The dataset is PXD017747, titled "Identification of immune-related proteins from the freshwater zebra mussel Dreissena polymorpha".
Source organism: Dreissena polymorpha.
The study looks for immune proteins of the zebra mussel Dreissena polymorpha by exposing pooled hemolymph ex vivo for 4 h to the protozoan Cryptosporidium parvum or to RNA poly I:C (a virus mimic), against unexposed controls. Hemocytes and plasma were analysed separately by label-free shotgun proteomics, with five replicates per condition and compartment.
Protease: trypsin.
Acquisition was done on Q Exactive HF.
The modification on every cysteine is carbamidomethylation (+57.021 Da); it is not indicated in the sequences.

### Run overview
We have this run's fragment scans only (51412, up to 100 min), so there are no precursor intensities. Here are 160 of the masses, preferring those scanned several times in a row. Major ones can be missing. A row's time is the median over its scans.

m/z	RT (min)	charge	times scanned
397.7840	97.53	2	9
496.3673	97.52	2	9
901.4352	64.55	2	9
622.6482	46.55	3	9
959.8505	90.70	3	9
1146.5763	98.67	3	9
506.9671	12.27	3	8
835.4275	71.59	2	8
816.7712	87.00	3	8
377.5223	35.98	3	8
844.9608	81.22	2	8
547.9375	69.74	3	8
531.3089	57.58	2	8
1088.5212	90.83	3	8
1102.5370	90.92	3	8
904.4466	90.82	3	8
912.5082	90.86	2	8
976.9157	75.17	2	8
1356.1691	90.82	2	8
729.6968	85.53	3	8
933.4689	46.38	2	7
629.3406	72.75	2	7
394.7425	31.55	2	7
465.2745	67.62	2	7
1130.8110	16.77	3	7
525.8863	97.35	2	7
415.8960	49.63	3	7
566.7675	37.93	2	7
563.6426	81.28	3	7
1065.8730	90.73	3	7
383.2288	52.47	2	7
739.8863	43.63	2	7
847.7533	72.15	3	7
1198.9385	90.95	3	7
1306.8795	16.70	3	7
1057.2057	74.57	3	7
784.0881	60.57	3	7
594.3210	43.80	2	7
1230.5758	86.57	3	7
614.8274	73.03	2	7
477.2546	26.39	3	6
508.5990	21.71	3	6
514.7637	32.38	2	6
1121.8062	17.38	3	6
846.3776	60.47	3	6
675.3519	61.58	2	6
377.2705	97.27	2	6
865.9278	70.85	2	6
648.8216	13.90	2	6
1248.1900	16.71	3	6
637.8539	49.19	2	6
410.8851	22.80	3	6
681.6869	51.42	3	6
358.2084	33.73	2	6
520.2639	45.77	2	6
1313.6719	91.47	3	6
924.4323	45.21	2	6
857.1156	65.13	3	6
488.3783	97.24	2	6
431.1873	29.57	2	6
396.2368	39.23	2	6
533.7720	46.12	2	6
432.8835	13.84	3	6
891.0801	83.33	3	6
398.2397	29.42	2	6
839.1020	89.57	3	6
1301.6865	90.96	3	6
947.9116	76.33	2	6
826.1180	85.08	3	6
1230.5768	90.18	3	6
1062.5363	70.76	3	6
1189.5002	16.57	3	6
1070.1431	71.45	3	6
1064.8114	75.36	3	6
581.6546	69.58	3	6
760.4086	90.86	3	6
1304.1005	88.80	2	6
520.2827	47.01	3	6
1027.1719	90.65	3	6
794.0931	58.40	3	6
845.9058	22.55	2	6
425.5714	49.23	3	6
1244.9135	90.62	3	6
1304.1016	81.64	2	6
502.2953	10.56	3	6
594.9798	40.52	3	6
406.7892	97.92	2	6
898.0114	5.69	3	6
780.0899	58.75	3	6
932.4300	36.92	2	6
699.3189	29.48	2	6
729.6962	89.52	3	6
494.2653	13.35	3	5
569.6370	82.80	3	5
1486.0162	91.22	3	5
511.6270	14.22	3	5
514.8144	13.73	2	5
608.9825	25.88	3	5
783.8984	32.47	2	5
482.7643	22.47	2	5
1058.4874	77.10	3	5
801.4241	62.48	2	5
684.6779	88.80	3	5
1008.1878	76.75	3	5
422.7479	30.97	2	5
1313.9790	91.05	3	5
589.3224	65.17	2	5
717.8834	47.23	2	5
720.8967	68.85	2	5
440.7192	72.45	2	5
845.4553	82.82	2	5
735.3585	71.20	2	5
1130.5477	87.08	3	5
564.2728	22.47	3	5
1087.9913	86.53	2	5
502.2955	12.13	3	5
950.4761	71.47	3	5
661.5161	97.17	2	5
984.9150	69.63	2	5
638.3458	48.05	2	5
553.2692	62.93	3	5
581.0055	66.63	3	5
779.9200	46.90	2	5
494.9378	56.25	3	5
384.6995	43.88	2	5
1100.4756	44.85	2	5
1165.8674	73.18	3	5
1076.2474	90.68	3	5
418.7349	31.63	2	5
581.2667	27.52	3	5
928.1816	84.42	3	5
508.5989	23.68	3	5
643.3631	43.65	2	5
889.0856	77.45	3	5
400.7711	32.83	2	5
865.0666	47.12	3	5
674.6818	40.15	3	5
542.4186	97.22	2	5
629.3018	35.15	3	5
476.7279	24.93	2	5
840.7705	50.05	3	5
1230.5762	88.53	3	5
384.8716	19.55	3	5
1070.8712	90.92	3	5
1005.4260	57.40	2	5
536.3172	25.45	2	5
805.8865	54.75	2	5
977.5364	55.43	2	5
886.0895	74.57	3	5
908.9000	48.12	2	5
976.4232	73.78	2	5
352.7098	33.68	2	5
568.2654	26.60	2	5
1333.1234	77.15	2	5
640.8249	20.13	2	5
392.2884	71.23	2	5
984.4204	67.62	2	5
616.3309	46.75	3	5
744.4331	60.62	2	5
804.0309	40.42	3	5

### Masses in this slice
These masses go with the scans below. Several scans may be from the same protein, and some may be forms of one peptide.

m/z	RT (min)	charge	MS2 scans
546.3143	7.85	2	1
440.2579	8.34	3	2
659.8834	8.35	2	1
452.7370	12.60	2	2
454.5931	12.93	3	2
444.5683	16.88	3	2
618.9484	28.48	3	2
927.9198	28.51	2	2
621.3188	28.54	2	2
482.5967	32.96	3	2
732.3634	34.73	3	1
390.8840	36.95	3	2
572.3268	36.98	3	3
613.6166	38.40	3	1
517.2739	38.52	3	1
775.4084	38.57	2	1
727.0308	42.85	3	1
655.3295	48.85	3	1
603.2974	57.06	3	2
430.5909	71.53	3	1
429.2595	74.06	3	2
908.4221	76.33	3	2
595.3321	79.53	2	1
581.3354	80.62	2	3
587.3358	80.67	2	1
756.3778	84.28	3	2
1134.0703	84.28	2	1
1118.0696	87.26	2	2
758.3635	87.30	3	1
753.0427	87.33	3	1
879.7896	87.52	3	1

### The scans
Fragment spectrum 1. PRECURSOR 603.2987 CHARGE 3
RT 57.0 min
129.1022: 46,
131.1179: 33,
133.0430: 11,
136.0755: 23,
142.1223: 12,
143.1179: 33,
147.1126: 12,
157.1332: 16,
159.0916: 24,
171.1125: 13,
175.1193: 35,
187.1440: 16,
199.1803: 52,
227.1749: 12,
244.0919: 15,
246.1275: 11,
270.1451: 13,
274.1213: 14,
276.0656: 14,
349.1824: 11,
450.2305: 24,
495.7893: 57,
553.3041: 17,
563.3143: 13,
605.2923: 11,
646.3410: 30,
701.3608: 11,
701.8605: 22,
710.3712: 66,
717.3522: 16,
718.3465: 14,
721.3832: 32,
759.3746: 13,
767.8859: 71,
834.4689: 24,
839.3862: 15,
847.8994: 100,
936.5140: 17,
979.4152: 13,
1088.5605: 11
First choice: ICDQWDRLGTLTSSR 99%
Protein: F-actin cross-linking protein (DPMN_090261, A0A9D4KXE1)
Fragment matches:
imm. C(cam): 133.0430
internal LG-CO: 143.1179
imm. W: 159.0916
internal LG: 171.1125
y1: 175.1193
internal DQ: 244.0919
a2: 246.1275
b2: 274.1213
internal CD: 276.0656
y3: 349.1824
y4: 450.2305
y9(2+): 495.7893
y10(2+): 553.3041
y5: 563.3143
y11(2+): 646.3410
y12-H2O(2+): 701.3608
y12-NH3(2+): 701.8605
y12(2+): 710.3712
y7: 721.3832
y13-NH3(2+): 759.3746
y13(2+): 767.8859
y8: 834.4689
y14-NH3(2+): 839.3862
y14(2+): 847.8994
y10-NH3: 1088.5605

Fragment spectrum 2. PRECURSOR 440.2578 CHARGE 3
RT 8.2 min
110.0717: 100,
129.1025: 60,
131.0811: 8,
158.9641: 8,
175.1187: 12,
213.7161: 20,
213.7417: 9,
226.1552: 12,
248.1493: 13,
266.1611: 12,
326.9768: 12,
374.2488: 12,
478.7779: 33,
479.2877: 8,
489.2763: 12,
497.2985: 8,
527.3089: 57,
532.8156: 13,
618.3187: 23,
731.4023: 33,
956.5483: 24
First choice: HKPPKLEDKAR 98%
Protein: F-actin cross-linking protein (DPMN_090261, A0A9D4KXE1)
Fragment matches:
imm. H: 110.0717
y1: 175.1187
internal KP: 226.1552
b2-H2O: 248.1493
b2: 266.1611
y3: 374.2488
y8(2+): 478.7779
y4: 489.2763
y9(2+): 527.3089
y5: 618.3187
y6: 731.4023
y8: 956.5483

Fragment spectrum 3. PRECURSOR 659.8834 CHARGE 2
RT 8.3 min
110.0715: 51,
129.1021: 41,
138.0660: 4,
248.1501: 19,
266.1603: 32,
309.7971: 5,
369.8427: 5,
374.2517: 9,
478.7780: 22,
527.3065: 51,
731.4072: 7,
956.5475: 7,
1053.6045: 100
The same neutral mass as scan 2, at another charge and at about the same time. The peaks in common include that scan's b2, y3, y6, y8, y8(2+) and y9(2+).
First choice: HKPPKLEDKAR 90%
Protein: F-actin cross-linking protein (DPMN_090261, A0A9D4KXE1)
Fragment matches:
imm. H: 110.0715
b2-H2O: 248.1501
b2: 266.1603
y3: 374.2517
y8(2+): 478.7780
y9(2+): 527.3065
y6: 731.4072
y8: 956.5475
y9: 1053.6045

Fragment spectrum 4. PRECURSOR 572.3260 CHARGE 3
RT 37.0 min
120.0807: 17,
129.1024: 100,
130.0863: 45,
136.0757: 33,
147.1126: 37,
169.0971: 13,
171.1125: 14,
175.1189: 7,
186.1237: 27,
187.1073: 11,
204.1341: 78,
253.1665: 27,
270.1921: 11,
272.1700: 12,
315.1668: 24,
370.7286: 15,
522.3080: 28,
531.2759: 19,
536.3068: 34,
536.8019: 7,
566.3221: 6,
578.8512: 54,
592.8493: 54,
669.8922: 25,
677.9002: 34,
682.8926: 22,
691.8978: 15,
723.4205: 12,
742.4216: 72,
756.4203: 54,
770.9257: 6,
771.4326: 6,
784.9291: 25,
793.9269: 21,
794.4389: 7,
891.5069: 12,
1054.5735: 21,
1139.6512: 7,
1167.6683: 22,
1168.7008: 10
First choice: LRLSNRPAYLPTEGK 99%
Protein: F-actin cross-linking protein (DPMN_090261, A0A9D4KXE1)
Fragment matches:
y1-H2O: 129.1024
y1-NH3: 130.0863
imm. Y: 136.0757
y1: 147.1126
internal PA: 169.0971
y2-H2O: 186.1237
y2-NH3: 187.1073
y2: 204.1341
b2-NH3: 253.1665
b2: 270.1921
y3-H2O: 315.1668
b6(2+): 370.7286
y5: 531.2759
b9(2+): 536.3068
b10(2+): 592.8493
b12-H2O(2+): 682.8926
b12(2+): 691.8978
b6-NH3: 723.4205
b13(2+): 756.4203
b14(2+): 784.9291
b8-NH3: 891.5069
b9-NH3: 1054.5735
b10-NH3: 1167.6683

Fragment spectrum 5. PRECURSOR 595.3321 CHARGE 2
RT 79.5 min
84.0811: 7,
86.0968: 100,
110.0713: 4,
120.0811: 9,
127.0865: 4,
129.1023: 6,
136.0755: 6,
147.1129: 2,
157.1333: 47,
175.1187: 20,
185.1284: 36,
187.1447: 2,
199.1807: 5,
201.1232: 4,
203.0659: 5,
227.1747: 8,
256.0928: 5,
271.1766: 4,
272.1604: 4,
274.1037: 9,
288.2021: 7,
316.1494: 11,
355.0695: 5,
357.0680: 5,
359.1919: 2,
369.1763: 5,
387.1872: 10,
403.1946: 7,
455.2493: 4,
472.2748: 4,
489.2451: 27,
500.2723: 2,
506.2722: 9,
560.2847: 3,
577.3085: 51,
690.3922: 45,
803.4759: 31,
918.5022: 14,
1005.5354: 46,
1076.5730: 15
First choice: LASDLLAW(diox)IR 90%
Protein: F-actin cross-linking protein (DPMN_090261, A0A9D4KXE1)
Fragment matches:
imm. L/I: 86.0968
a2: 157.1333
y1: 175.1187
b2: 185.1284
internal LL-CO: 199.1807
internal SD: 203.0659
internal LL: 227.1747
internal ASD-H2O: 256.0928
y2-NH3: 271.1766
b3: 272.1604
internal ASD: 274.1037
y2: 288.2021
internal SDL: 316.1494
a4: 359.1919
b4-H2O: 369.1763
b4: 387.1872
internal LAW(diox): 403.1946
a5: 472.2748
y3-NH3: 489.2451
b5: 500.2723
y3: 506.2722
y4-NH3: 560.2847
y4: 577.3085
y5: 690.3922
y6: 803.4759
y7: 918.5022
y8: 1005.5354
y9: 1076.5730

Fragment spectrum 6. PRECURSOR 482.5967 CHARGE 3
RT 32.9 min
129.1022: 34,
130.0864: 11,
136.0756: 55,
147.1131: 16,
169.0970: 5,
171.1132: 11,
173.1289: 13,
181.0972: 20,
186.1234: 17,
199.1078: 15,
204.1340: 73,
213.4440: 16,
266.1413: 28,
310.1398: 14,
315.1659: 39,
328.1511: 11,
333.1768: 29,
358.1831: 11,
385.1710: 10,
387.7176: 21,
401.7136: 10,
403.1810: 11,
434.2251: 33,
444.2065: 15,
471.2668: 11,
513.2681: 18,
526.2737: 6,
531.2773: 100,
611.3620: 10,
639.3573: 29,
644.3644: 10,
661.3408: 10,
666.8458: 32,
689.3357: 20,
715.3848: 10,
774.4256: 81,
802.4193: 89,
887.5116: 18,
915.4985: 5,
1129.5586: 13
Compared with scan 4, the neutral mass is about 269.19 Da lighter. The peaks in common include scan 4's y1, y2 and y5. Shifted by that mass, divided by the ion's charge: that scan's b9(2+) to 401.7136 (b7(2+) here).
First choice: LSNRPAYLPTEGK 99%
Protein: F-actin cross-linking protein (DPMN_090261, A0A9D4KXE1)
Fragment matches:
y1-H2O: 129.1022
y1-NH3: 130.0864
imm. Y: 136.0756
y1: 147.1131
internal PA: 169.0970
internal PT-CO: 171.1132
a2: 173.1289
internal PT-H2O: 181.0972
y2-H2O: 186.1234
internal PT: 199.1078
y2: 204.1340
y5(2+): 266.1413
internal PTE-H2O: 310.1398
b3: 315.1659
internal PTE: 328.1511
y3: 333.1768
internal SNR: 358.1831
internal PTEG: 385.1710
b7(2+): 401.7136
y4: 434.2251
b4: 471.2668
y5-H2O: 513.2681
y5: 531.2773
a6: 611.3620
b6: 639.3573
y6: 644.3644
y12(2+): 666.8458
a7: 774.4256
b7: 802.4193
a8: 887.5116
b8: 915.4985

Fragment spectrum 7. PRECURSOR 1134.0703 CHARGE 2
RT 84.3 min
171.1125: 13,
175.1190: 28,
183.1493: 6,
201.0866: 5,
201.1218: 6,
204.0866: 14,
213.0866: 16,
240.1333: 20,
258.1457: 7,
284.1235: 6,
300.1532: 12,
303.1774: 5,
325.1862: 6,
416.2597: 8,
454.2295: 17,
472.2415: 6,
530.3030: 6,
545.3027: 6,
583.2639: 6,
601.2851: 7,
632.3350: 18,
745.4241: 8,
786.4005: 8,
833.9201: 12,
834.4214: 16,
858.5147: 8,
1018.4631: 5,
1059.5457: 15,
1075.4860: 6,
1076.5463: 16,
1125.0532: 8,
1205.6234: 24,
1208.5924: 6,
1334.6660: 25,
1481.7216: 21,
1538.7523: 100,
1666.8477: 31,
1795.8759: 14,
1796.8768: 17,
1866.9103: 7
First choice: GLETAEKGFEEW(diox)LLSELQR 90%
Protein: F-actin cross-linking protein (DPMN_090261, A0A9D4KXE1)
Fragment matches:
b2: 171.1125
y1: 175.1190
internal AE: 201.0866
internal LS: 201.1218
internal EK-H2O: 240.1333
internal EK: 258.1457
b3: 300.1532
y2: 303.1774
y3: 416.2597
b5-H2O: 454.2295
b5: 472.2415
y4: 545.3027
b6-H2O: 583.2639
b6: 601.2851
y5: 632.3350
y6: 745.4241
b8: 786.4005
y13(2+): 833.9201
y13(2+) iso1: 834.4214
y7: 858.5147
y8-NH3: 1059.5457
precursor-H2O(2+): 1125.0532
y9: 1205.6234
y10: 1334.6660
y11: 1481.7216
y12: 1538.7523
y13: 1666.8477
y14: 1795.8759
y14 iso1: 1796.8768
y15: 1866.9103

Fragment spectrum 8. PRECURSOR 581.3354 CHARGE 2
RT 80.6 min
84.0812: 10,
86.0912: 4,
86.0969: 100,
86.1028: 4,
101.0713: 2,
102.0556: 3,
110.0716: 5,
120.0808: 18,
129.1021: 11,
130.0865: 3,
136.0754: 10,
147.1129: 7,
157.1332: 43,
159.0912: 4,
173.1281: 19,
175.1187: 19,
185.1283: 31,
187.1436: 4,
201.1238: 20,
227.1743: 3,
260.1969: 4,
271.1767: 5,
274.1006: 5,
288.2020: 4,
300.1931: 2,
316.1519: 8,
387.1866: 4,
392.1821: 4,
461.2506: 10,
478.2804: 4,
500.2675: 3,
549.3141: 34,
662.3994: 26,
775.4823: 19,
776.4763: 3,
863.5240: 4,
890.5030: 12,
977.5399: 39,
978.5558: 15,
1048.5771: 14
Compared with scan 5, the neutral mass is about 27.99 Da lighter. Shared peaks include scan 5's b2, b4, b5, y1 and y2. Moved by the same mass: that scan's y3 to 478.2804, y4 to 549.3141, y5 to 662.3994, y6 to 775.4823, y7 to 890.5030.
First choice: LASDLLAW(kyn)IR 90%
Protein: F-actin cross-linking protein (DPMN_090261, A0A9D4KXE1)
Fragment matches:
imm. L/I: 86.0969
a2: 157.1332
imm. W: 159.0912
y1: 175.1187
b2: 185.1283
internal LL: 227.1743
y2-NH3: 271.1767
internal ASD: 274.1006
y2: 288.2020
internal SDL: 316.1519
b4: 387.1866
y3-NH3: 461.2506
y3: 478.2804
b5: 500.2675
y4: 549.3141
y5: 662.3994
y6: 775.4823
y7: 890.5030
y8: 977.5399
y9: 1048.5771

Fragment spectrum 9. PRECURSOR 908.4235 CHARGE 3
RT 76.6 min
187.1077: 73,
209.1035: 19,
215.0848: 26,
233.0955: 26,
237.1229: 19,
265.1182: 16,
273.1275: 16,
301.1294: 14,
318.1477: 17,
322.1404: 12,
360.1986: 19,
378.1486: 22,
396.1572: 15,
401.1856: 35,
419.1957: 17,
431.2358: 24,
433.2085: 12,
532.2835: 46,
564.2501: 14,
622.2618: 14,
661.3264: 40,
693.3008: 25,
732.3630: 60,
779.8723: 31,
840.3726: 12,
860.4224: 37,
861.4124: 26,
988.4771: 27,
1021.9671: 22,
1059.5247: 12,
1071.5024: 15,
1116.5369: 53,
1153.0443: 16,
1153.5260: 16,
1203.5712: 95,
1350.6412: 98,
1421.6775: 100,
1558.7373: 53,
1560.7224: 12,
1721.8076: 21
First choice: SVMTYVSAYYHAFSGAQQAETAANR 99%
Protein: F-actin cross-linking protein (DPMN_090261, A0A9D4KXE1)
Fragment matches:
b2: 187.1077
internal HA: 209.1035
internal MT-H2O: 215.0848
internal MT: 233.0955
internal TY-CO: 237.1229
internal TY: 265.1182
internal YH: 301.1294
b3: 318.1477
internal SAY: 322.1404
y3: 360.1986
internal MTY-H2O: 378.1486
internal MTY: 396.1572
b4-H2O: 401.1856
b4: 419.1957
y4: 431.2358
y5: 532.2835
b5-H2O: 564.2501
y6: 661.3264
y7: 732.3630
y15(2+): 779.8723
y8: 860.4224
y9: 988.4771
y19(2+): 1021.9671
y10: 1059.5247
y20(2+): 1071.5024
y11: 1116.5369
y21(2+): 1153.0443
y12: 1203.5712
y13: 1350.6412
y14: 1421.6775
y15: 1558.7373
y16: 1721.8076

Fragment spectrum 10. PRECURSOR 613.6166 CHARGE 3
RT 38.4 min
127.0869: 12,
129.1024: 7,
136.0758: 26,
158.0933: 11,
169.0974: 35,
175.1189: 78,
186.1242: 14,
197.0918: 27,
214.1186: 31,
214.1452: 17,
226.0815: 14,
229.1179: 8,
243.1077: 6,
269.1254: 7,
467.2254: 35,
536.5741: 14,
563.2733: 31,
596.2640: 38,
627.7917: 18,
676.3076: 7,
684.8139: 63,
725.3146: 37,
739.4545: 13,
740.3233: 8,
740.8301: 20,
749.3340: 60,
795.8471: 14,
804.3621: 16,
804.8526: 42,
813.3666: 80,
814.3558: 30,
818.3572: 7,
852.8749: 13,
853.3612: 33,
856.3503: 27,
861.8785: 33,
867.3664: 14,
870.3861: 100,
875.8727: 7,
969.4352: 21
First choice: VNQENERLMEEYER 99%
Protein: F-actin cross-linking protein (DPMN_090261, A0A9D4KXE1)
Fragment matches:
imm. Y: 136.0758
y1-NH3: 158.0933
y1: 175.1189
a2: 186.1242
b2-NH3: 197.0918
b2: 214.1186
internal NQ: 243.1077
y3: 467.2254
y8(2+): 563.2733
y4: 596.2640
y9(2+): 627.7917
y10-NH3(2+): 676.3076
y10(2+): 684.8139
y5: 725.3146
y11-H2O(2+): 740.3233
y11(2+): 749.3340
y12-H2O(2+): 804.3621
y12-NH3(2+): 804.8526
y12(2+): 813.3666
y6: 856.3503
y13-NH3(2+): 861.8785
y13(2+): 870.3861
y7: 969.4352

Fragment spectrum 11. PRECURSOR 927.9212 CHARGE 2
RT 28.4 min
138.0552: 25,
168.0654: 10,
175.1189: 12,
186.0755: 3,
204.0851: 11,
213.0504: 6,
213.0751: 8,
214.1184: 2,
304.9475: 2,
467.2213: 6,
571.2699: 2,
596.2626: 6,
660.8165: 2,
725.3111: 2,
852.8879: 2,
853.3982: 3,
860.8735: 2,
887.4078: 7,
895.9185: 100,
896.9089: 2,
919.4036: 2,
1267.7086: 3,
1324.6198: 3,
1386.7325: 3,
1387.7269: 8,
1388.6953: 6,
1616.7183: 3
Relative to scan 10, the neutral mass is about 16.00 Da heavier. Recurring here: scan 10's b2, y1, y3, y4 and y5. Moved by the same mass, divided by the ion's charge: that scan's y8(2+) to 571.2699.
First choice: VNQENERLM(ox)EEYER 90%
Protein: F-actin cross-linking protein (DPMN_090261, A0A9D4KXE1)
Fragment matches:
y1: 175.1189
b2: 214.1184
y3: 467.2213
y8(2+): 571.2699
y4: 596.2626
y5: 725.3111
precursor-CH4SO(2+): 895.9185
precursor-NH3(2+): 919.4036
b11-CH4SO: 1324.6198
b13-CH4SO: 1616.7183

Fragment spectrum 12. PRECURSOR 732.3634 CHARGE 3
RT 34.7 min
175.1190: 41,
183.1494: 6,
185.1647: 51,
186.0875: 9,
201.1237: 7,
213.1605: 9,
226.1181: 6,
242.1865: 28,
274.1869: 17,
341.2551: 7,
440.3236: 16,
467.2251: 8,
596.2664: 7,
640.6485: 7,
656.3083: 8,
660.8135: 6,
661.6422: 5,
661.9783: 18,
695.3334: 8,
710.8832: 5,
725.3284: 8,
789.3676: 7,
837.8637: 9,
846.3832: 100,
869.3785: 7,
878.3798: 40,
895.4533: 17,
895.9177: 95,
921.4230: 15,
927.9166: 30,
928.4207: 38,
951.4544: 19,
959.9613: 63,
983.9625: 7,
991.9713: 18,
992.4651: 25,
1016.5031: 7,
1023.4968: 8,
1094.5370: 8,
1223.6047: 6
Compared with scan 11, the neutral mass is about 340.24 Da heavier. Shared peaks include scan 11's y1, y3 and y4.
First choice: VLKVNQENERLM(ox)EEYER 90%
Protein: F-actin cross-linking protein (DPMN_090261, A0A9D4KXE1)
Fragment matches:
y1: 175.1190
a2: 185.1647
b2: 213.1605
b3: 341.2551
b4: 440.3236
y3: 467.2251
y4: 596.2664
y15(3+): 661.6422
y13-CH4SO(2+): 846.3832
y13-H2O(2+): 869.3785
y13(2+): 878.3798
y14-CH4SO(2+): 895.9177
y14(2+): 927.9166
y14(2+) iso1: 928.4207
y15-CH4SO(2+): 959.9613
y15(2+): 991.9713
y15(2+) iso1: 992.4651

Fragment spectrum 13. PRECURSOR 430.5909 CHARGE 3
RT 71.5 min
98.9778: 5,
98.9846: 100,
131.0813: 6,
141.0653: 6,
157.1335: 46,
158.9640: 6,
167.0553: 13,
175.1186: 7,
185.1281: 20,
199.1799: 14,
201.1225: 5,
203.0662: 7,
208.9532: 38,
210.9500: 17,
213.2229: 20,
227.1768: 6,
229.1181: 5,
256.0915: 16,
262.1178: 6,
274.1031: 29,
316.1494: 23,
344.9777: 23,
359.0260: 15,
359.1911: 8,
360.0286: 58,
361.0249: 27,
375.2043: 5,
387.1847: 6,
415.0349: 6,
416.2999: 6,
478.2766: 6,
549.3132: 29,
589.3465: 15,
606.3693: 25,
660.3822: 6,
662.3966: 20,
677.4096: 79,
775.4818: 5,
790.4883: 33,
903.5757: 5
Compared with scan 8, the neutral mass is about 128.09 Da heavier. The peaks in common include scan 8's b2 and b4. Moved by the same mass: scan 8's y2 to 416.2999 (y3 here), y3 to 606.3693 (y4 here), y4 to 677.4096 (y5 here), y5 to 790.4883 (y6 here), y6 to 903.5757 (y7 here).
First choice: LASDLLAW(kyn)IRK 85%
Protein: F-actin cross-linking protein (DPMN_090261, A0A9D4KXE1)
Fragment matches:
a2: 157.1335
b2: 185.1281
internal ASD-H2O: 256.0915
internal ASD: 274.1031
internal SDL: 316.1494
a4: 359.1911
internal LAW(kyn): 375.2043
b4: 387.1847
y3: 416.2999
y4-NH3: 589.3465
y4: 606.3693
y5-NH3: 660.3822
y5: 677.4096
y6: 790.4883
y7: 903.5757

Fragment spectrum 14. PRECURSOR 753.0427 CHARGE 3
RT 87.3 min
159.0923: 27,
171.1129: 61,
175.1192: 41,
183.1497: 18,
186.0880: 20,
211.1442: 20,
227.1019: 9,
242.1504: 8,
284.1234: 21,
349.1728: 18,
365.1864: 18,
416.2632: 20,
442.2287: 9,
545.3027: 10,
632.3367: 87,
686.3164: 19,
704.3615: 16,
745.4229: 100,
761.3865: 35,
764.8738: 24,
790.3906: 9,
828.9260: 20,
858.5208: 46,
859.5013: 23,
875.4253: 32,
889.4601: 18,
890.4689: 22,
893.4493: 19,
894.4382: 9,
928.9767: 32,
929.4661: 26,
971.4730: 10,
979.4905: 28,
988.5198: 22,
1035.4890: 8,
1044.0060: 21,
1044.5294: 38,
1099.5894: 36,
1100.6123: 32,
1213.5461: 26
Relative to scan 7, this peptide measures about 10.02 Da lighter. Shared peaks include that scan's b2, y1, y3, y4, y5, y6 and y7. Shifted by that mass, divided by the ion's charge: scan 7's y13(2+) to 828.9260.
First choice: GLETAEKGFEEWLLSELQR with a sodium ion in place of a proton (+21.982 Da) (unlocalised) 90%
Protein: F-actin cross-linking protein (DPMN_090261, A0A9D4KXE1)
Fragment matches:
imm. W: 159.0923
b2: 171.1129
y1: 175.1192
internal LQ: 242.1504
b7(2+): 365.1864
y3: 416.2632
y4: 545.3027
y5: 632.3367
y6: 745.4229
y12(2+): 764.8738
y13(2+): 828.9260
y7: 858.5208
y14(2+): 893.4493
y15(2+): 928.9767
y16(2+): 979.4905
y17-NH3(2+): 1035.4890
y17(2+): 1044.0060
b11: 1213.5461

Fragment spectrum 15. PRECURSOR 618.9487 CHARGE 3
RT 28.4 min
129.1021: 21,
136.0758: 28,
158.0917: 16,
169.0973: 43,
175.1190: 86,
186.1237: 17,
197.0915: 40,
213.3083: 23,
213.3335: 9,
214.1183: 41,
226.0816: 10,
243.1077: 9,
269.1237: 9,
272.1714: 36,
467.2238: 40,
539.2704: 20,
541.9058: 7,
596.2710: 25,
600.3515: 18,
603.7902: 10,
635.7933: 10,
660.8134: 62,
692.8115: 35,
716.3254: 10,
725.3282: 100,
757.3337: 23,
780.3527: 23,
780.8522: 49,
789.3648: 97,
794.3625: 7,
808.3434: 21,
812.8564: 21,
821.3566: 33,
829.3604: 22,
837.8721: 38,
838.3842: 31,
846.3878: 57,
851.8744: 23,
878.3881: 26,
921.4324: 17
Same neutral mass as scan 11, in a different charge state and at about the same time. Shared peaks include scan 11's b2, y1, y3 and y4.
First choice: VNQENERLM(ox)EEYER 99%
Protein: F-actin cross-linking protein (DPMN_090261, A0A9D4KXE1)
Fragment matches:
imm. Y: 136.0758
y1-NH3: 158.0917
y1: 175.1190
a2: 186.1237
b2-NH3: 197.0915
b2: 214.1183
y3: 467.2238
y4: 596.2710
y9-CH4SO(2+): 603.7902
y9(2+): 635.7933
y10-CH4SO(2+): 660.8134
y10(2+): 692.8115
y11(2+): 757.3337
y12-CH4SO(2+): 789.3648
y6-CH4SO: 808.3434
y12-NH3(2+): 812.8564
y12(2+): 821.3566
y13-CH4SO(2+): 846.3878
y13(2+): 878.3881
y7-CH4SO: 921.4324

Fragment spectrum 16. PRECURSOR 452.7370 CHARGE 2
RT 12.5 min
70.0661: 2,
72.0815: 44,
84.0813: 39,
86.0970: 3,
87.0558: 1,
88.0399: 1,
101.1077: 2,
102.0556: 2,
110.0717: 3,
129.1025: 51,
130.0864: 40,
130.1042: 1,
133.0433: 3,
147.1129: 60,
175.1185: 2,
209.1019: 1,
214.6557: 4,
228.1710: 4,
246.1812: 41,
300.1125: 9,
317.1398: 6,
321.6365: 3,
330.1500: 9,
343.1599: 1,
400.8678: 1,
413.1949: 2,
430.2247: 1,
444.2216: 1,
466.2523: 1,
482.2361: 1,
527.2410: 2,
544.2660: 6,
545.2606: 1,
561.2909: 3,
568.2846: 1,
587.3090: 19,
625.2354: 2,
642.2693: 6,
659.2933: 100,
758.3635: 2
First choice: CRLNDVK 75%
Protein: F-actin cross-linking protein (DPMN_090261, A0A9D4KXE1), if the peptide is right
Fragment matches:
imm. V: 72.0815
imm. K-NH3: 84.0813
imm. L/I: 86.0970
imm. N: 87.0558
imm. D: 88.0399
imm. K: 101.1077
y1-H2O: 129.1025
y1-NH3: 130.0864
y1-H2O iso1: 130.1042
a1: 133.0433
y1: 147.1129
y2-H2O: 228.1710
y2: 246.1812
b2-NH3: 300.1125
b2: 317.1398
b5-NH3(2+): 321.6365
b5(2+): 330.1500
internal LND: 343.1599
b3-NH3: 413.1949
b3: 430.2247
precursor-NH3(2+): 444.2216
b4-NH3: 527.2410
b4: 544.2660
b5-NH3: 642.2693
b5: 659.2933
b6: 758.3635

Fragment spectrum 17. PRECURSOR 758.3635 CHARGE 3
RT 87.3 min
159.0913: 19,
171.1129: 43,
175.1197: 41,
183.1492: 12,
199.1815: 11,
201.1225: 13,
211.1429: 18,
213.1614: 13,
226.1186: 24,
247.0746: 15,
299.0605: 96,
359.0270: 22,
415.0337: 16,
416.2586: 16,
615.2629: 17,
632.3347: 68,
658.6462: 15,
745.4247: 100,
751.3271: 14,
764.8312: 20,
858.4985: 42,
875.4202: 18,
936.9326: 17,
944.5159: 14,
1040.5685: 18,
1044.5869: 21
First choice: GLETAEKGFEEWLLSELQR with a calcium ion in place of two protons (+37.947 Da) (unlocalised) 40%
Protein: F-actin cross-linking protein (DPMN_090261, A0A9D4KXE1), if the peptide is right
Fragment matches:
imm. W: 159.0913
b2: 171.1129
y1: 175.1197
internal LS: 201.1225
y3: 416.2586
b11(2+): 615.2629
y5: 632.3347
y16(3+): 658.6462
y6: 745.4247
b13(2+): 764.8312
y7: 858.4985
y15(2+): 936.9326
y8: 1044.5869

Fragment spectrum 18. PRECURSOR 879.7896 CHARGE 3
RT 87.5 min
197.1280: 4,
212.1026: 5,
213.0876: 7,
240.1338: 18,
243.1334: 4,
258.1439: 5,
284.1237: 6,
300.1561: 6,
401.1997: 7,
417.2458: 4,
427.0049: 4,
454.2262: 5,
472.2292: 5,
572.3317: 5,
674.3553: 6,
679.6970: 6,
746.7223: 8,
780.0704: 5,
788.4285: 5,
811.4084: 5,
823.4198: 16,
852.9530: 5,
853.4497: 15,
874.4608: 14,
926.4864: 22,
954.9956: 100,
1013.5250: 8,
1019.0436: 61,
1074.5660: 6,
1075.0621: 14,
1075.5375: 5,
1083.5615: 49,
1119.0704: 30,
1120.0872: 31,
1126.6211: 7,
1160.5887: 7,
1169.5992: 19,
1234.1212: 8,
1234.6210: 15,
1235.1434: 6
Compared with scan 14, this peptide measures about 380.24 Da heavier. Shifted by that mass, divided by the ion's charge: scan 14's y12(2+) to 954.9956 (y15(2+) here), y13(2+) to 1019.0436 (y16(2+) here), y14(2+) to 1083.5615 (y17(2+) here), y16(2+) to 1169.5992 (y19(2+) here), y17(2+) to 1234.1212 (y20(2+) here).
First choice: GLETAEKGFEEW(kyn)LLSELQRLER 85%
Protein: F-actin cross-linking protein (DPMN_090261, A0A9D4KXE1)
Fragment matches:
internal EK-H2O: 240.1338
internal LE: 243.1334
internal EK: 258.1439
b3: 300.1561
b4: 401.1997
y3: 417.2458
b5-H2O: 454.2262
y9(2+): 572.3317
y19(3+): 780.0704
y12(2+): 788.4285
y13(2+): 852.9530
y14(2+): 926.4864
y15(2+): 954.9956
y8-NH3: 1013.5250
y16(2+): 1019.0436
y17-H2O(2+): 1074.5660
y17-NH3(2+): 1075.0621
y17(2+): 1083.5615
y18(2+): 1119.0704
y9-NH3: 1126.6211
y19-H2O(2+): 1160.5887
y19(2+): 1169.5992
y20(2+): 1234.1212
y20(2+) iso1: 1234.6210

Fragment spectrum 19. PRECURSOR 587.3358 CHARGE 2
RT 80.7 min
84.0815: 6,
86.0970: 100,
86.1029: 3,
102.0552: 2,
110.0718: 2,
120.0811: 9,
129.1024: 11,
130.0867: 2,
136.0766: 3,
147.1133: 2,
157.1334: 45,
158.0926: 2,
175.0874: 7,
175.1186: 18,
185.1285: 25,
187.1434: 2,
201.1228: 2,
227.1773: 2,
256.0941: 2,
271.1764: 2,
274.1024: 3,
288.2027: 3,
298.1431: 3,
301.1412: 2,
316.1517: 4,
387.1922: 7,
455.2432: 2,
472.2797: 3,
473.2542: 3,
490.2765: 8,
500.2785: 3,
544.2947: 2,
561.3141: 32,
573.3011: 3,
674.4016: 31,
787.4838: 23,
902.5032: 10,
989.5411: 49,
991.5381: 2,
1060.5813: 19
Relative to scan 8, this peptide measures about 12.00 Da heavier. Shared peaks include scan 8's b2, b4, b5, y1 and y2. Shifted by that mass: scan 8's y3 to 490.2765, y4 to 561.3141, y5 to 674.4016, y6 to 787.4838, y7 to 902.5032.
First choice: LASDLLAW(ox)IR 90%
Protein: F-actin cross-linking protein (DPMN_090261, A0A9D4KXE1)
Fragment matches:
imm. L/I: 86.0970
a2: 157.1334
y1-NH3: 158.0926
y1: 175.1186
b2: 185.1285
internal LL: 227.1773
internal ASD-H2O: 256.0941
y2-NH3: 271.1764
internal ASD: 274.1024
y2: 288.2027
internal SDL: 316.1517
b4: 387.1922
a5: 472.2797
y3-NH3: 473.2542
y3: 490.2765
b5: 500.2785
y4-NH3: 544.2947
y4: 561.3141
y5: 674.4016
y6: 787.4838
y7: 902.5032
y8: 989.5411
y9: 1060.5813

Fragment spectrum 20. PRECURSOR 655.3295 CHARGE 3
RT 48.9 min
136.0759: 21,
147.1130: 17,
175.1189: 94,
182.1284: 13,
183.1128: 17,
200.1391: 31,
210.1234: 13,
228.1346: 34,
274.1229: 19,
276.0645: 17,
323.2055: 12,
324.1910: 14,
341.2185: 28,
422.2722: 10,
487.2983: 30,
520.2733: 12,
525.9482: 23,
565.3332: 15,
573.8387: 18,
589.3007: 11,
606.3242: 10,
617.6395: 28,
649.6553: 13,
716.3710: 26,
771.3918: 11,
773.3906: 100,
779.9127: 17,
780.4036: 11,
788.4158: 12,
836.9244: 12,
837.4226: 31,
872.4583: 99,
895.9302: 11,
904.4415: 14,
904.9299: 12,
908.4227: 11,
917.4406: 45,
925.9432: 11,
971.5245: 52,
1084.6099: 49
Relative to scan 1, this peptide measures about 156.09 Da heavier. Shared peaks include scan 1's b2 and y1. Shifted by that mass, divided by the ion's charge: that scan's y4 to 606.3242 (y5 here), y9(2+) to 573.8387 (y10(2+) here), y12(2+) to 788.4158 (y13(2+) here), y14(2+) to 925.9432 (y15(2+) here).
First choice: ICDQWDRLGTLTSSRR 90%
Protein: F-actin cross-linking protein (DPMN_090261, A0A9D4KXE1)
Fragment matches:
y1: 175.1189
b2: 274.1229
y13(3+): 525.9482
y10-NH3(2+): 565.3332
y10(2+): 573.8387
y5-NH3: 589.3007
y5: 606.3242
precursor-NH3(3+): 649.6553
y13-NH3(2+): 779.9127
y13(2+): 788.4158
y14-H2O(2+): 836.9244
y14-NH3(2+): 837.4226
y15-NH3(2+): 917.4406
y15(2+): 925.9432

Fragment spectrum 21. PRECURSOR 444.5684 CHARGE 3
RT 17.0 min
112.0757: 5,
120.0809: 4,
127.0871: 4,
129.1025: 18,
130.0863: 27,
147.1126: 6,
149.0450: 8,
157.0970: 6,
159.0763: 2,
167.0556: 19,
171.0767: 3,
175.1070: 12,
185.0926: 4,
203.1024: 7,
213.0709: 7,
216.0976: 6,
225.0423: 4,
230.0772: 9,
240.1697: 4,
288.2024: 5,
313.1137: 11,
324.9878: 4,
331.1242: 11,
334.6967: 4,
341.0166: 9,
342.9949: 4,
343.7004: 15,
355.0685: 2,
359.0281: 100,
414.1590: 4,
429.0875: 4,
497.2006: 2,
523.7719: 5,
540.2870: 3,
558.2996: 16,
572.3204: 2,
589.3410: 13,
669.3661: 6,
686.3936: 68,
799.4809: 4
First choice: TTDNTLPGTQRK 90%
Protein: F-actin cross-linking protein (DPMN_090261, A0A9D4KXE1)
Fragment matches:
y1-H2O: 129.1025
y1-NH3: 130.0863
y1: 147.1126
a2: 175.1070
b2-H2O: 185.0926
b2: 203.1024
internal TDN-H2O: 313.1137
internal TDN: 331.1242
y6-H2O(2+): 334.6967
y6(2+): 343.7004
b4-H2O: 414.1590
internal PGTQR: 540.2870
y5-NH3: 572.3204
y5: 589.3410
y6-NH3: 669.3661
y6: 686.3936
y7: 799.4809

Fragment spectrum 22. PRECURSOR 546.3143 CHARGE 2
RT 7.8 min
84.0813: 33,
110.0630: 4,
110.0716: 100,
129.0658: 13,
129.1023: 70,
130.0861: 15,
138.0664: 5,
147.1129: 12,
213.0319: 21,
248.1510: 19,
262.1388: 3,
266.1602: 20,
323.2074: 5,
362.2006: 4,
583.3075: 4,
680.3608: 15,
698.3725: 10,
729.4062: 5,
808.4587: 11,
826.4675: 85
Compared with scan 2, this peptide measures about 227.14 Da lighter. The peaks in common include that scan's b2. Moved by the same mass: scan 2's y3 to 147.1129 (y1 here), y4 to 262.1388 (y2 here), y8 to 729.4062 (y6 here).
First choice: HKPPKLEDK 99%
Protein: F-actin cross-linking protein (DPMN_090261, A0A9D4KXE1)
Fragment matches:
imm. K-NH3: 84.0813
imm. H: 110.0716
y1-H2O: 129.1023
y1-NH3: 130.0861
y1: 147.1129
b2-H2O: 248.1510
y2: 262.1388
b2: 266.1602
internal KPP: 323.2074
internal PKLED: 583.3075
internal PPKLED: 680.3608
y6: 729.4062
y7-H2O: 808.4587
y7: 826.4675

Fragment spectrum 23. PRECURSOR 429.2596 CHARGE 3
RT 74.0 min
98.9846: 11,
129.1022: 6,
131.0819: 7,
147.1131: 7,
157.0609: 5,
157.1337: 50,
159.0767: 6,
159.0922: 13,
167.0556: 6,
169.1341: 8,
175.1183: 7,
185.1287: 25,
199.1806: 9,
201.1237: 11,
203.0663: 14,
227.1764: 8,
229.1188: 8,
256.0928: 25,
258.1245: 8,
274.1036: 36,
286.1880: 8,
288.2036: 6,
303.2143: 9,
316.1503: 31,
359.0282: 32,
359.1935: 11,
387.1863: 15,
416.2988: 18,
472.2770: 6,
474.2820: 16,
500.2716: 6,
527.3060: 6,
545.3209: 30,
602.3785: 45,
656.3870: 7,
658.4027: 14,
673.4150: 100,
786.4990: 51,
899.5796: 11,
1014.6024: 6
Against scan 13, this peptide measures about 3.99 Da lighter. The peaks in common include scan 13's b2, b4 and y3. Moved by the same mass: that scan's y4 to 602.3785, y5 to 673.4150, y6 to 786.4990, y7 to 899.5796.
First choice: LASDLLAWIRK 99%
Protein: F-actin cross-linking protein (DPMN_090261, A0A9D4KXE1)
Fragment matches:
y1-H2O: 129.1022
internal AS-CO: 131.0819
y1: 147.1131
a2: 157.1337
internal AS: 159.0767
imm. W: 159.0922
b2: 185.1287
internal LL-CO: 199.1806
internal DL-CO: 201.1237
internal SD: 203.0663
internal LL: 227.1764
internal DL: 229.1188
internal ASD-H2O: 256.0928
internal AW: 258.1245
internal ASD: 274.1036
y2-NH3: 286.1880
y2: 303.2143
internal SDL: 316.1503
a4: 359.1935
b4: 387.1863
y3: 416.2988
a5: 472.2770
b5: 500.2716
internal AWIR: 527.3060
y4: 602.3785
y5-NH3: 656.3870
y5: 673.4150
y6: 786.4990
y7: 899.5796
y8: 1014.6024

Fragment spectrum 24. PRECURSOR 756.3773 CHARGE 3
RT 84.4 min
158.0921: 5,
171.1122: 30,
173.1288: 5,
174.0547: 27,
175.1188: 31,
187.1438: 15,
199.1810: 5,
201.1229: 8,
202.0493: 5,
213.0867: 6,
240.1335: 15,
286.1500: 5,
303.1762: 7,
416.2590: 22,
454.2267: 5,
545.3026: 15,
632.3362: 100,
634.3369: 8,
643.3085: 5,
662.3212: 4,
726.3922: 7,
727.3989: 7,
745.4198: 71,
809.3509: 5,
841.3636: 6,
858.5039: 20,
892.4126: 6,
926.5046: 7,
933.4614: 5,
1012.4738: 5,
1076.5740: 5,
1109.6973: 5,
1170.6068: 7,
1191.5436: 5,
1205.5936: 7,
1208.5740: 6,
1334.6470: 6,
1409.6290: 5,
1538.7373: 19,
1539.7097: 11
Same neutral mass as scan 7, in a different charge state and at about the same time. The peaks in common include scan 7's y2, y3, y4, y5, y6, y7, y10 and y12.
First choice: GLETAEKGFEEW(diox)LLSELQR 90%
Protein: F-actin cross-linking protein (DPMN_090261, A0A9D4KXE1)
Fragment matches:
y1-NH3: 158.0921
b2: 171.1122
internal LS-CO: 173.1288
y1: 175.1188
internal LS: 201.1229
y2-NH3: 286.1500
y2: 303.1762
y3: 416.2590
b5-H2O: 454.2267
y4: 545.3026
y5: 632.3362
y6-H2O: 727.3989
y6: 745.4198
y7: 858.5039
b9: 933.4614
y8: 1076.5740
b11: 1191.5436
y9: 1205.5936
y10: 1334.6470
b12: 1409.6290
y12: 1538.7373

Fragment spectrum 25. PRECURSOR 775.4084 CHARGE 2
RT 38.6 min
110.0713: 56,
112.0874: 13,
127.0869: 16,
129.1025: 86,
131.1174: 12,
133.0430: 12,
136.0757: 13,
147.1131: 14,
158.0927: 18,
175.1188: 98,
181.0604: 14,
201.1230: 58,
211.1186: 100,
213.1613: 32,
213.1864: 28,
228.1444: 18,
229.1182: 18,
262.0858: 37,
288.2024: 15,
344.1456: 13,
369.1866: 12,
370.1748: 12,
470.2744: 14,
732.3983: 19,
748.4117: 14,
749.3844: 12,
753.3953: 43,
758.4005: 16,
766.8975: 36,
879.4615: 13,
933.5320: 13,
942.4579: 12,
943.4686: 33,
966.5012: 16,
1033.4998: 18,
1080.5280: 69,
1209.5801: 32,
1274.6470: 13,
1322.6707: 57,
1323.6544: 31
First choice: ARLENSFNTLQTR 99%
Protein: F-actin cross-linking protein (DPMN_090261, A0A9D4KXE1)
Fragment matches:
imm. R-NH3: 112.0874
y1-NH3: 158.0927
y1: 175.1188
b2-NH3: 211.1186
b2: 228.1444
b4: 470.2744
y6: 732.3983
precursor-NH3(2+): 766.8975
y7: 879.4615
y8: 966.5012
b9: 1033.4998
y9: 1080.5280
y10: 1209.5801
b11: 1274.6470
y11: 1322.6707

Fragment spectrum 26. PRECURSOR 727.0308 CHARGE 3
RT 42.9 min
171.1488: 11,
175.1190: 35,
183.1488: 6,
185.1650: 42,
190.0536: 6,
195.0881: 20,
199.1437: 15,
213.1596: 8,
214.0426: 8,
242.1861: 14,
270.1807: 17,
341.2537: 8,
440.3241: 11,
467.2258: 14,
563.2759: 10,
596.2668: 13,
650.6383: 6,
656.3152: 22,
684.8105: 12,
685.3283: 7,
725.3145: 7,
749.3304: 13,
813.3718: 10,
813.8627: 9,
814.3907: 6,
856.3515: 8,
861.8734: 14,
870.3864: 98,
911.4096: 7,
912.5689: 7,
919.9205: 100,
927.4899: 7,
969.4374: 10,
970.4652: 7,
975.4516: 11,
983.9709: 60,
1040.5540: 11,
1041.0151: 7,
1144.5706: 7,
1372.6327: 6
Relative to scan 12, the neutral mass is about 16.00 Da lighter. Shared peaks include that scan's b2, b3, b4, y1, y3 and y4. Shifted by that mass, divided by the ion's charge: that scan's y13(2+) to 870.3864, y14(2+) to 919.9205, y15(2+) to 983.9709, y15(3+) to 656.3152.
First choice: VLKVNQENERLMEEYER 99%
Protein: F-actin cross-linking protein (DPMN_090261, A0A9D4KXE1)
Fragment matches:
y1: 175.1190
a2: 185.1650
b2: 213.1596
internal LK: 242.1861
b3: 341.2537
b4: 440.3241
y3: 467.2258
y8(2+): 563.2759
y4: 596.2668
y15(3+): 656.3152
y10(2+): 684.8105
y5: 725.3145
y11(2+): 749.3304
y12(2+): 813.3718
y6: 856.3515
y13-NH3(2+): 861.8734
y13(2+): 870.3864
y14-NH3(2+): 911.4096
y14(2+): 919.9205
y7: 969.4374
y15-NH3(2+): 975.4516
y15(2+): 983.9709

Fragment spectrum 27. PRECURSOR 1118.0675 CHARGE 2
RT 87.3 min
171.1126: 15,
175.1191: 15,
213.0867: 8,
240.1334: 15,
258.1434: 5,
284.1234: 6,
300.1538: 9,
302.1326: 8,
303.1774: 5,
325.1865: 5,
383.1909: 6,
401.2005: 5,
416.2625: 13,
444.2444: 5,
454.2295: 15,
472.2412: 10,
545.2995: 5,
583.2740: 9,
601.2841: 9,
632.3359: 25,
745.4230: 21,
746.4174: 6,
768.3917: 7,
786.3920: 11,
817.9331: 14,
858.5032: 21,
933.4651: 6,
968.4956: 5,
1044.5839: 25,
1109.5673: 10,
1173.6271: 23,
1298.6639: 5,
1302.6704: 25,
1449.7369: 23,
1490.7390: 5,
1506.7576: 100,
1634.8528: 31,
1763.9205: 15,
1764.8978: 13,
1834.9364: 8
Compared with scan 14, the neutral mass is about 21.99 Da lighter. The peaks in common include that scan's b2, y1, y3, y4, y5, y6 and y7. Shifted by that mass, divided by the ion's charge: scan 14's y13(2+) to 817.9331, y16(2+) to 968.4956.
First choice: GLETAEKGFEEWLLSELQR 99%
Protein: F-actin cross-linking protein (DPMN_090261, A0A9D4KXE1)
Fragment matches:
b2: 171.1126
y1: 175.1191
internal EK-H2O: 240.1334
internal EK: 258.1434
internal ETA-H2O: 284.1234
b3: 300.1538
internal ETA: 302.1326
y2: 303.1774
b4-H2O: 383.1909
b4: 401.2005
y3: 416.2625
a5: 444.2444
b5-H2O: 454.2295
b5: 472.2412
y4: 545.2995
b6-H2O: 583.2740
b6: 601.2841
y5: 632.3359
y6: 745.4230
b8-H2O: 768.3917
b8: 786.3920
y13(2+): 817.9331
y7: 858.5032
b9: 933.4651
y16(2+): 968.4956
y8: 1044.5839
y9: 1173.6271
y10: 1302.6704
y11: 1449.7369
y12: 1506.7576
y13: 1634.8528
y15: 1834.9364

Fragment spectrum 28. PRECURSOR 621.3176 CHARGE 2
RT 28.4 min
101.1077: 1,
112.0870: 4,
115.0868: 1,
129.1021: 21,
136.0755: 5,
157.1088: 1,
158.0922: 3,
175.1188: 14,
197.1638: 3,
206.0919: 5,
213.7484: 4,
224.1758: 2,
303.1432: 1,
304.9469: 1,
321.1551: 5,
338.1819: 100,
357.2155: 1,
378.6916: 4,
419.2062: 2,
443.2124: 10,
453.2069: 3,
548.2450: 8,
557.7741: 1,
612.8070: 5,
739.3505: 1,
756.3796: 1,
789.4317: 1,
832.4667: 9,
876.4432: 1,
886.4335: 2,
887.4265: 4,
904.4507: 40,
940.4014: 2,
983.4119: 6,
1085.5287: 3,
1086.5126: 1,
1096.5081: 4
First choice: KLDEFRDYR 99%
Protein: F-actin cross-linking protein (DPMN_090261, A0A9D4KXE1)
Fragment matches:
a1: 101.1077
imm. R-NH3: 112.0870
imm. Y: 136.0755
y1-H2O: 157.1088
y1-NH3: 158.0922
y1: 175.1188
b2-H2O: 224.1758
y2-NH3: 321.1551
y2: 338.1819
b3: 357.2155
y5(2+): 378.6916
internal FRD: 419.2062
y6(2+): 443.2124
y3: 453.2069
internal DEFR: 548.2450
precursor-NH3(2+): 612.8070
y5-NH3: 739.3505
y5: 756.3796
b6: 789.4317
b7-H2O: 886.4335
b7-NH3: 887.4265
b7: 904.4507
y7-NH3: 983.4119
y8-NH3: 1096.5081

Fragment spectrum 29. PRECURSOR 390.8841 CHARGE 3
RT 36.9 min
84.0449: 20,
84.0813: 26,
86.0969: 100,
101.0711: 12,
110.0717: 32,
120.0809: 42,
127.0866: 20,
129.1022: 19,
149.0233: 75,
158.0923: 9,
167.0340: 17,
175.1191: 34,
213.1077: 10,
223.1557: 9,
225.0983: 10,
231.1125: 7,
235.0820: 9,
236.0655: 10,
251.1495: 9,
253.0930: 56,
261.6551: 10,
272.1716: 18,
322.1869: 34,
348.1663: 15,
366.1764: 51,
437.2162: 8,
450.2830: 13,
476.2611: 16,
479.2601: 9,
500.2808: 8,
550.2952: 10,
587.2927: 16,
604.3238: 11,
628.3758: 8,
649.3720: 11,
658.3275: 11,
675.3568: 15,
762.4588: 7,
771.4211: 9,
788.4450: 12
First choice: LDHLAQK(carb)FR 85%
Protein: F-actin cross-linking protein (DPMN_090261, A0A9D4KXE1)
Fragment matches:
imm. Q-NH3: 84.0449
imm. L/I: 86.0969
imm. Q: 101.0711
imm. H: 110.0717
imm. F: 120.0809
y1-NH3: 158.0923
y1: 175.1191
internal HL-CO: 223.1557
internal DH-CO: 225.0983
internal HL: 251.1495
internal DH: 253.0930
y2: 322.1869
b3-H2O: 348.1663
b3: 366.1764
internal DHLA: 437.2162
y3-NH3: 476.2611
b4: 479.2601
b5: 550.2952
y4-NH3: 604.3238
y5-NH3: 675.3568
y6-NH3: 788.4450

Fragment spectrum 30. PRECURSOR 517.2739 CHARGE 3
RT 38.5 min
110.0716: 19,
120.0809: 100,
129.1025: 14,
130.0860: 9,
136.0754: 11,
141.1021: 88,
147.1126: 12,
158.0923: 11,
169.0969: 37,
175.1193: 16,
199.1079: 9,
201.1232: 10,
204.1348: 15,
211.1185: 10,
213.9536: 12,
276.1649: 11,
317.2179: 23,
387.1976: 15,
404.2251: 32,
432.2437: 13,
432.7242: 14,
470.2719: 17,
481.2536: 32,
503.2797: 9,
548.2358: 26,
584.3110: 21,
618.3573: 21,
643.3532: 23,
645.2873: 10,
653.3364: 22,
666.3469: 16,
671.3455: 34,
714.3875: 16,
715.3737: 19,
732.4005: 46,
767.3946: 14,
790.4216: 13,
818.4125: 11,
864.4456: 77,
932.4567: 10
Same neutral mass as scan 25, in a different charge state and at about the same time. Recurring here: scan 25's b4, y1 and y6.
First choice: ARLENSFNTLQTR 99%
Protein: F-actin cross-linking protein (DPMN_090261, A0A9D4KXE1)
Fragment matches:
imm. F: 120.0809
y1-NH3: 158.0923
y1: 175.1193
b2-NH3: 211.1185
y2: 276.1649
y3-NH3: 387.1976
y3: 404.2251
b4: 470.2719
b5: 584.3110
y5: 618.3573
a6: 643.3532
b6-H2O: 653.3364
b6: 671.3455
y6-H2O: 714.3875
y6-NH3: 715.3737
y6: 732.4005
a7: 790.4216
b7: 818.4125
b8: 932.4567

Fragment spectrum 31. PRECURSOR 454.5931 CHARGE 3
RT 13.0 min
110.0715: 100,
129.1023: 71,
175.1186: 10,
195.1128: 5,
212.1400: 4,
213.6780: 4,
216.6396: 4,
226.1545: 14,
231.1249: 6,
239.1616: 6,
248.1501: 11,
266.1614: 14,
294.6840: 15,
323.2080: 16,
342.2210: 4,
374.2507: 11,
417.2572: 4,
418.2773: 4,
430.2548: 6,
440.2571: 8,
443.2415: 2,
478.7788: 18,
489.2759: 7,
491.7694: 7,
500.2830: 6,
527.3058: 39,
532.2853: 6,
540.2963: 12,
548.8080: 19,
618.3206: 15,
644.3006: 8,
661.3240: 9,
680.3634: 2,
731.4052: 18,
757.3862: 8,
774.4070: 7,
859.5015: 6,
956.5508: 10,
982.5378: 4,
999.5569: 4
First choice: HKPPKLEDK(carb)AR 40% / HKPPK(carb)LEDKAR 10%
Localization is not certain.
Protein: F-actin cross-linking protein (DPMN_090261, A0A9D4KXE1), if the peptide is right
Fragment matches under the best match:
imm. H: 110.0715
y1: 175.1186
internal PP: 195.1128
internal KP: 226.1545
b2-H2O: 248.1501
b2: 266.1614
b5(2+): 294.6840
internal KPP: 323.2080
b6-H2O(2+): 342.2210
y3: 417.2572
b4-NH3: 443.2415
y8-NH3(2+): 491.7694
y8(2+): 500.2830
y4: 532.2853
y9-NH3(2+): 540.2963
y9(2+): 548.8080
y5-NH3: 644.3006
y5: 661.3240
internal PPKLED: 680.3634
y6-NH3: 757.3862
y6: 774.4070
y8-NH3: 982.5378
y8: 999.5569

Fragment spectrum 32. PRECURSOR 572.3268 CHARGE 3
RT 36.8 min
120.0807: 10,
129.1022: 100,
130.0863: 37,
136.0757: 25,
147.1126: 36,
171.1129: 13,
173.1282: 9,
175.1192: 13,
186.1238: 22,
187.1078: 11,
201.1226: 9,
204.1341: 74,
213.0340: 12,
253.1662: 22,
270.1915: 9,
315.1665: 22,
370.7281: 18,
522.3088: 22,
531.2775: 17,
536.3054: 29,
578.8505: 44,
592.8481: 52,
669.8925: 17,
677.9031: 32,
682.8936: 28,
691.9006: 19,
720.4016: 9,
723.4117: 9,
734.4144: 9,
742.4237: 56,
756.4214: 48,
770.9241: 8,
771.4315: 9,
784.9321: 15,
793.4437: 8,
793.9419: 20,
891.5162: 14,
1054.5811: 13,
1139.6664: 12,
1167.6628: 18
Same precursor as scan 4 and at about the same time. Shared peaks include scan 4's b9(2+), b10(2+), b12(2+), b13(2+), b14(2+), y1, y2 and y5.
First choice: LRLSNRPAYLPTEGK 99%
Protein: F-actin cross-linking protein (DPMN_090261, A0A9D4KXE1)
Fragment matches:
y1-H2O: 129.1022
y1-NH3: 130.0863
imm. Y: 136.0757
y1: 147.1126
internal LS-CO: 173.1282
y2-H2O: 186.1238
y2-NH3: 187.1078
internal LS: 201.1226
y2: 204.1341
b2-NH3: 253.1662
b2: 270.1915
y3-H2O: 315.1665
b6(2+): 370.7281
y5: 531.2775
b9(2+): 536.3054
b10(2+): 592.8481
b12-H2O(2+): 682.8936
b12(2+): 691.9006
b13(2+): 756.4214
b14(2+): 784.9321
b8-NH3: 891.5162
b9-NH3: 1054.5811
b10-NH3: 1167.6628

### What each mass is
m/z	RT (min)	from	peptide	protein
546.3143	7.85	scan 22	HKPPKLEDK	F-actin cross-linking protein (A0A9D4KXE1)
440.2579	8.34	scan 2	HKPPKLEDKAR	F-actin cross-linking protein (A0A9D4KXE1)
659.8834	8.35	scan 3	HKPPKLEDKAR	F-actin cross-linking protein (A0A9D4KXE1)
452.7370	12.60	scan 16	CRLNDVK (uncertain)	F-actin cross-linking protein (A0A9D4KXE1), if the peptide is right
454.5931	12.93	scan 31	HKPPKLEDK(carb)AR (only a guess)	F-actin cross-linking protein (A0A9D4KXE1), if the peptide is right
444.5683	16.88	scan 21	TTDNTLPGTQRK	F-actin cross-linking protein (A0A9D4KXE1)
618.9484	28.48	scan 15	VNQENERLM(ox)EEYER	F-actin cross-linking protein (A0A9D4KXE1)
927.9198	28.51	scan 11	VNQENERLM(ox)EEYER	F-actin cross-linking protein (A0A9D4KXE1)
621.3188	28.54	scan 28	KLDEFRDYR	F-actin cross-linking protein (A0A9D4KXE1)
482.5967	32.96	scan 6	LSNRPAYLPTEGK	F-actin cross-linking protein (A0A9D4KXE1)
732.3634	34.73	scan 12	VLKVNQENERLM(ox)EEYER	F-actin cross-linking protein (A0A9D4KXE1)
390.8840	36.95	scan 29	LDHLAQK(carb)FR	F-actin cross-linking protein (A0A9D4KXE1)
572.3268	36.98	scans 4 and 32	LRLSNRPAYLPTEGK	F-actin cross-linking protein (A0A9D4KXE1)
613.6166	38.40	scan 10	VNQENERLMEEYER	F-actin cross-linking protein (A0A9D4KXE1)
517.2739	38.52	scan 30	ARLENSFNTLQTR	F-actin cross-linking protein (A0A9D4KXE1)
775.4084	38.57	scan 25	ARLENSFNTLQTR	F-actin cross-linking protein (A0A9D4KXE1)
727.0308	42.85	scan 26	VLKVNQENERLMEEYER	F-actin cross-linking protein (A0A9D4KXE1)
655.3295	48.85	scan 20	ICDQWDRLGTLTSSRR	F-actin cross-linking protein (A0A9D4KXE1)
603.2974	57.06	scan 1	ICDQWDRLGTLTSSR	F-actin cross-linking protein (A0A9D4KXE1)
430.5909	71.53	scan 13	LASDLLAW(kyn)IRK	F-actin cross-linking protein (A0A9D4KXE1)
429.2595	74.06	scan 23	LASDLLAWIRK	F-actin cross-linking protein (A0A9D4KXE1)
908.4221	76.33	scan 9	SVMTYVSAYYHAFSGAQQAETAANR	F-actin cross-linking protein (A0A9D4KXE1)
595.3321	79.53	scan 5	LASDLLAW(diox)IR	F-actin cross-linking protein (A0A9D4KXE1)
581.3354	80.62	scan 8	LASDLLAW(kyn)IR	F-actin cross-linking protein (A0A9D4KXE1)
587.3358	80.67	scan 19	LASDLLAW(ox)IR	F-actin cross-linking protein (A0A9D4KXE1)
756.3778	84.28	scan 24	GLETAEKGFEEW(diox)LLSELQR	F-actin cross-linking protein (A0A9D4KXE1)
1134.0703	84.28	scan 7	GLETAEKGFEEW(diox)LLSELQR	F-actin cross-linking protein (A0A9D4KXE1)
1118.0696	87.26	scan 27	GLETAEKGFEEWLLSELQR	F-actin cross-linking protein (A0A9D4KXE1)
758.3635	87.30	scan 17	GLETAEKGFEEWLLSELQR with a calcium ion in place of two protons (+37.947 Da) (unlocalised) (only a guess)	F-actin cross-linking protein (A0A9D4KXE1), if the peptide is right
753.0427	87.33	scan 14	GLETAEKGFEEWLLSELQR, carrying a sodium ion in place of a proton (+21.982 Da) at an undetermined site	F-actin cross-linking protein (A0A9D4KXE1)
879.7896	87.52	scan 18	GLETAEKGFEEW(kyn)LLSELQRLER	F-actin cross-linking protein (A0A9D4KXE1)

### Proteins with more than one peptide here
- Scans 1, 2, 3, 4, 5, 6, 7, 8, 9, 10, 11, 12, 13, 14, 15, 18, 19, 20, 21, 22, 23, 24, 25, 26, 27, 28, 29, 30 and 32: 17 peptides of F-actin cross-linking protein (DPMN_090261, A0A9D4KXE1). These scans cover residues 236-260, 264-291, 300-319, 322-358, 369-399 and 478-493 of its 927 residues. Scans 16, 17 and 31 may belong here too.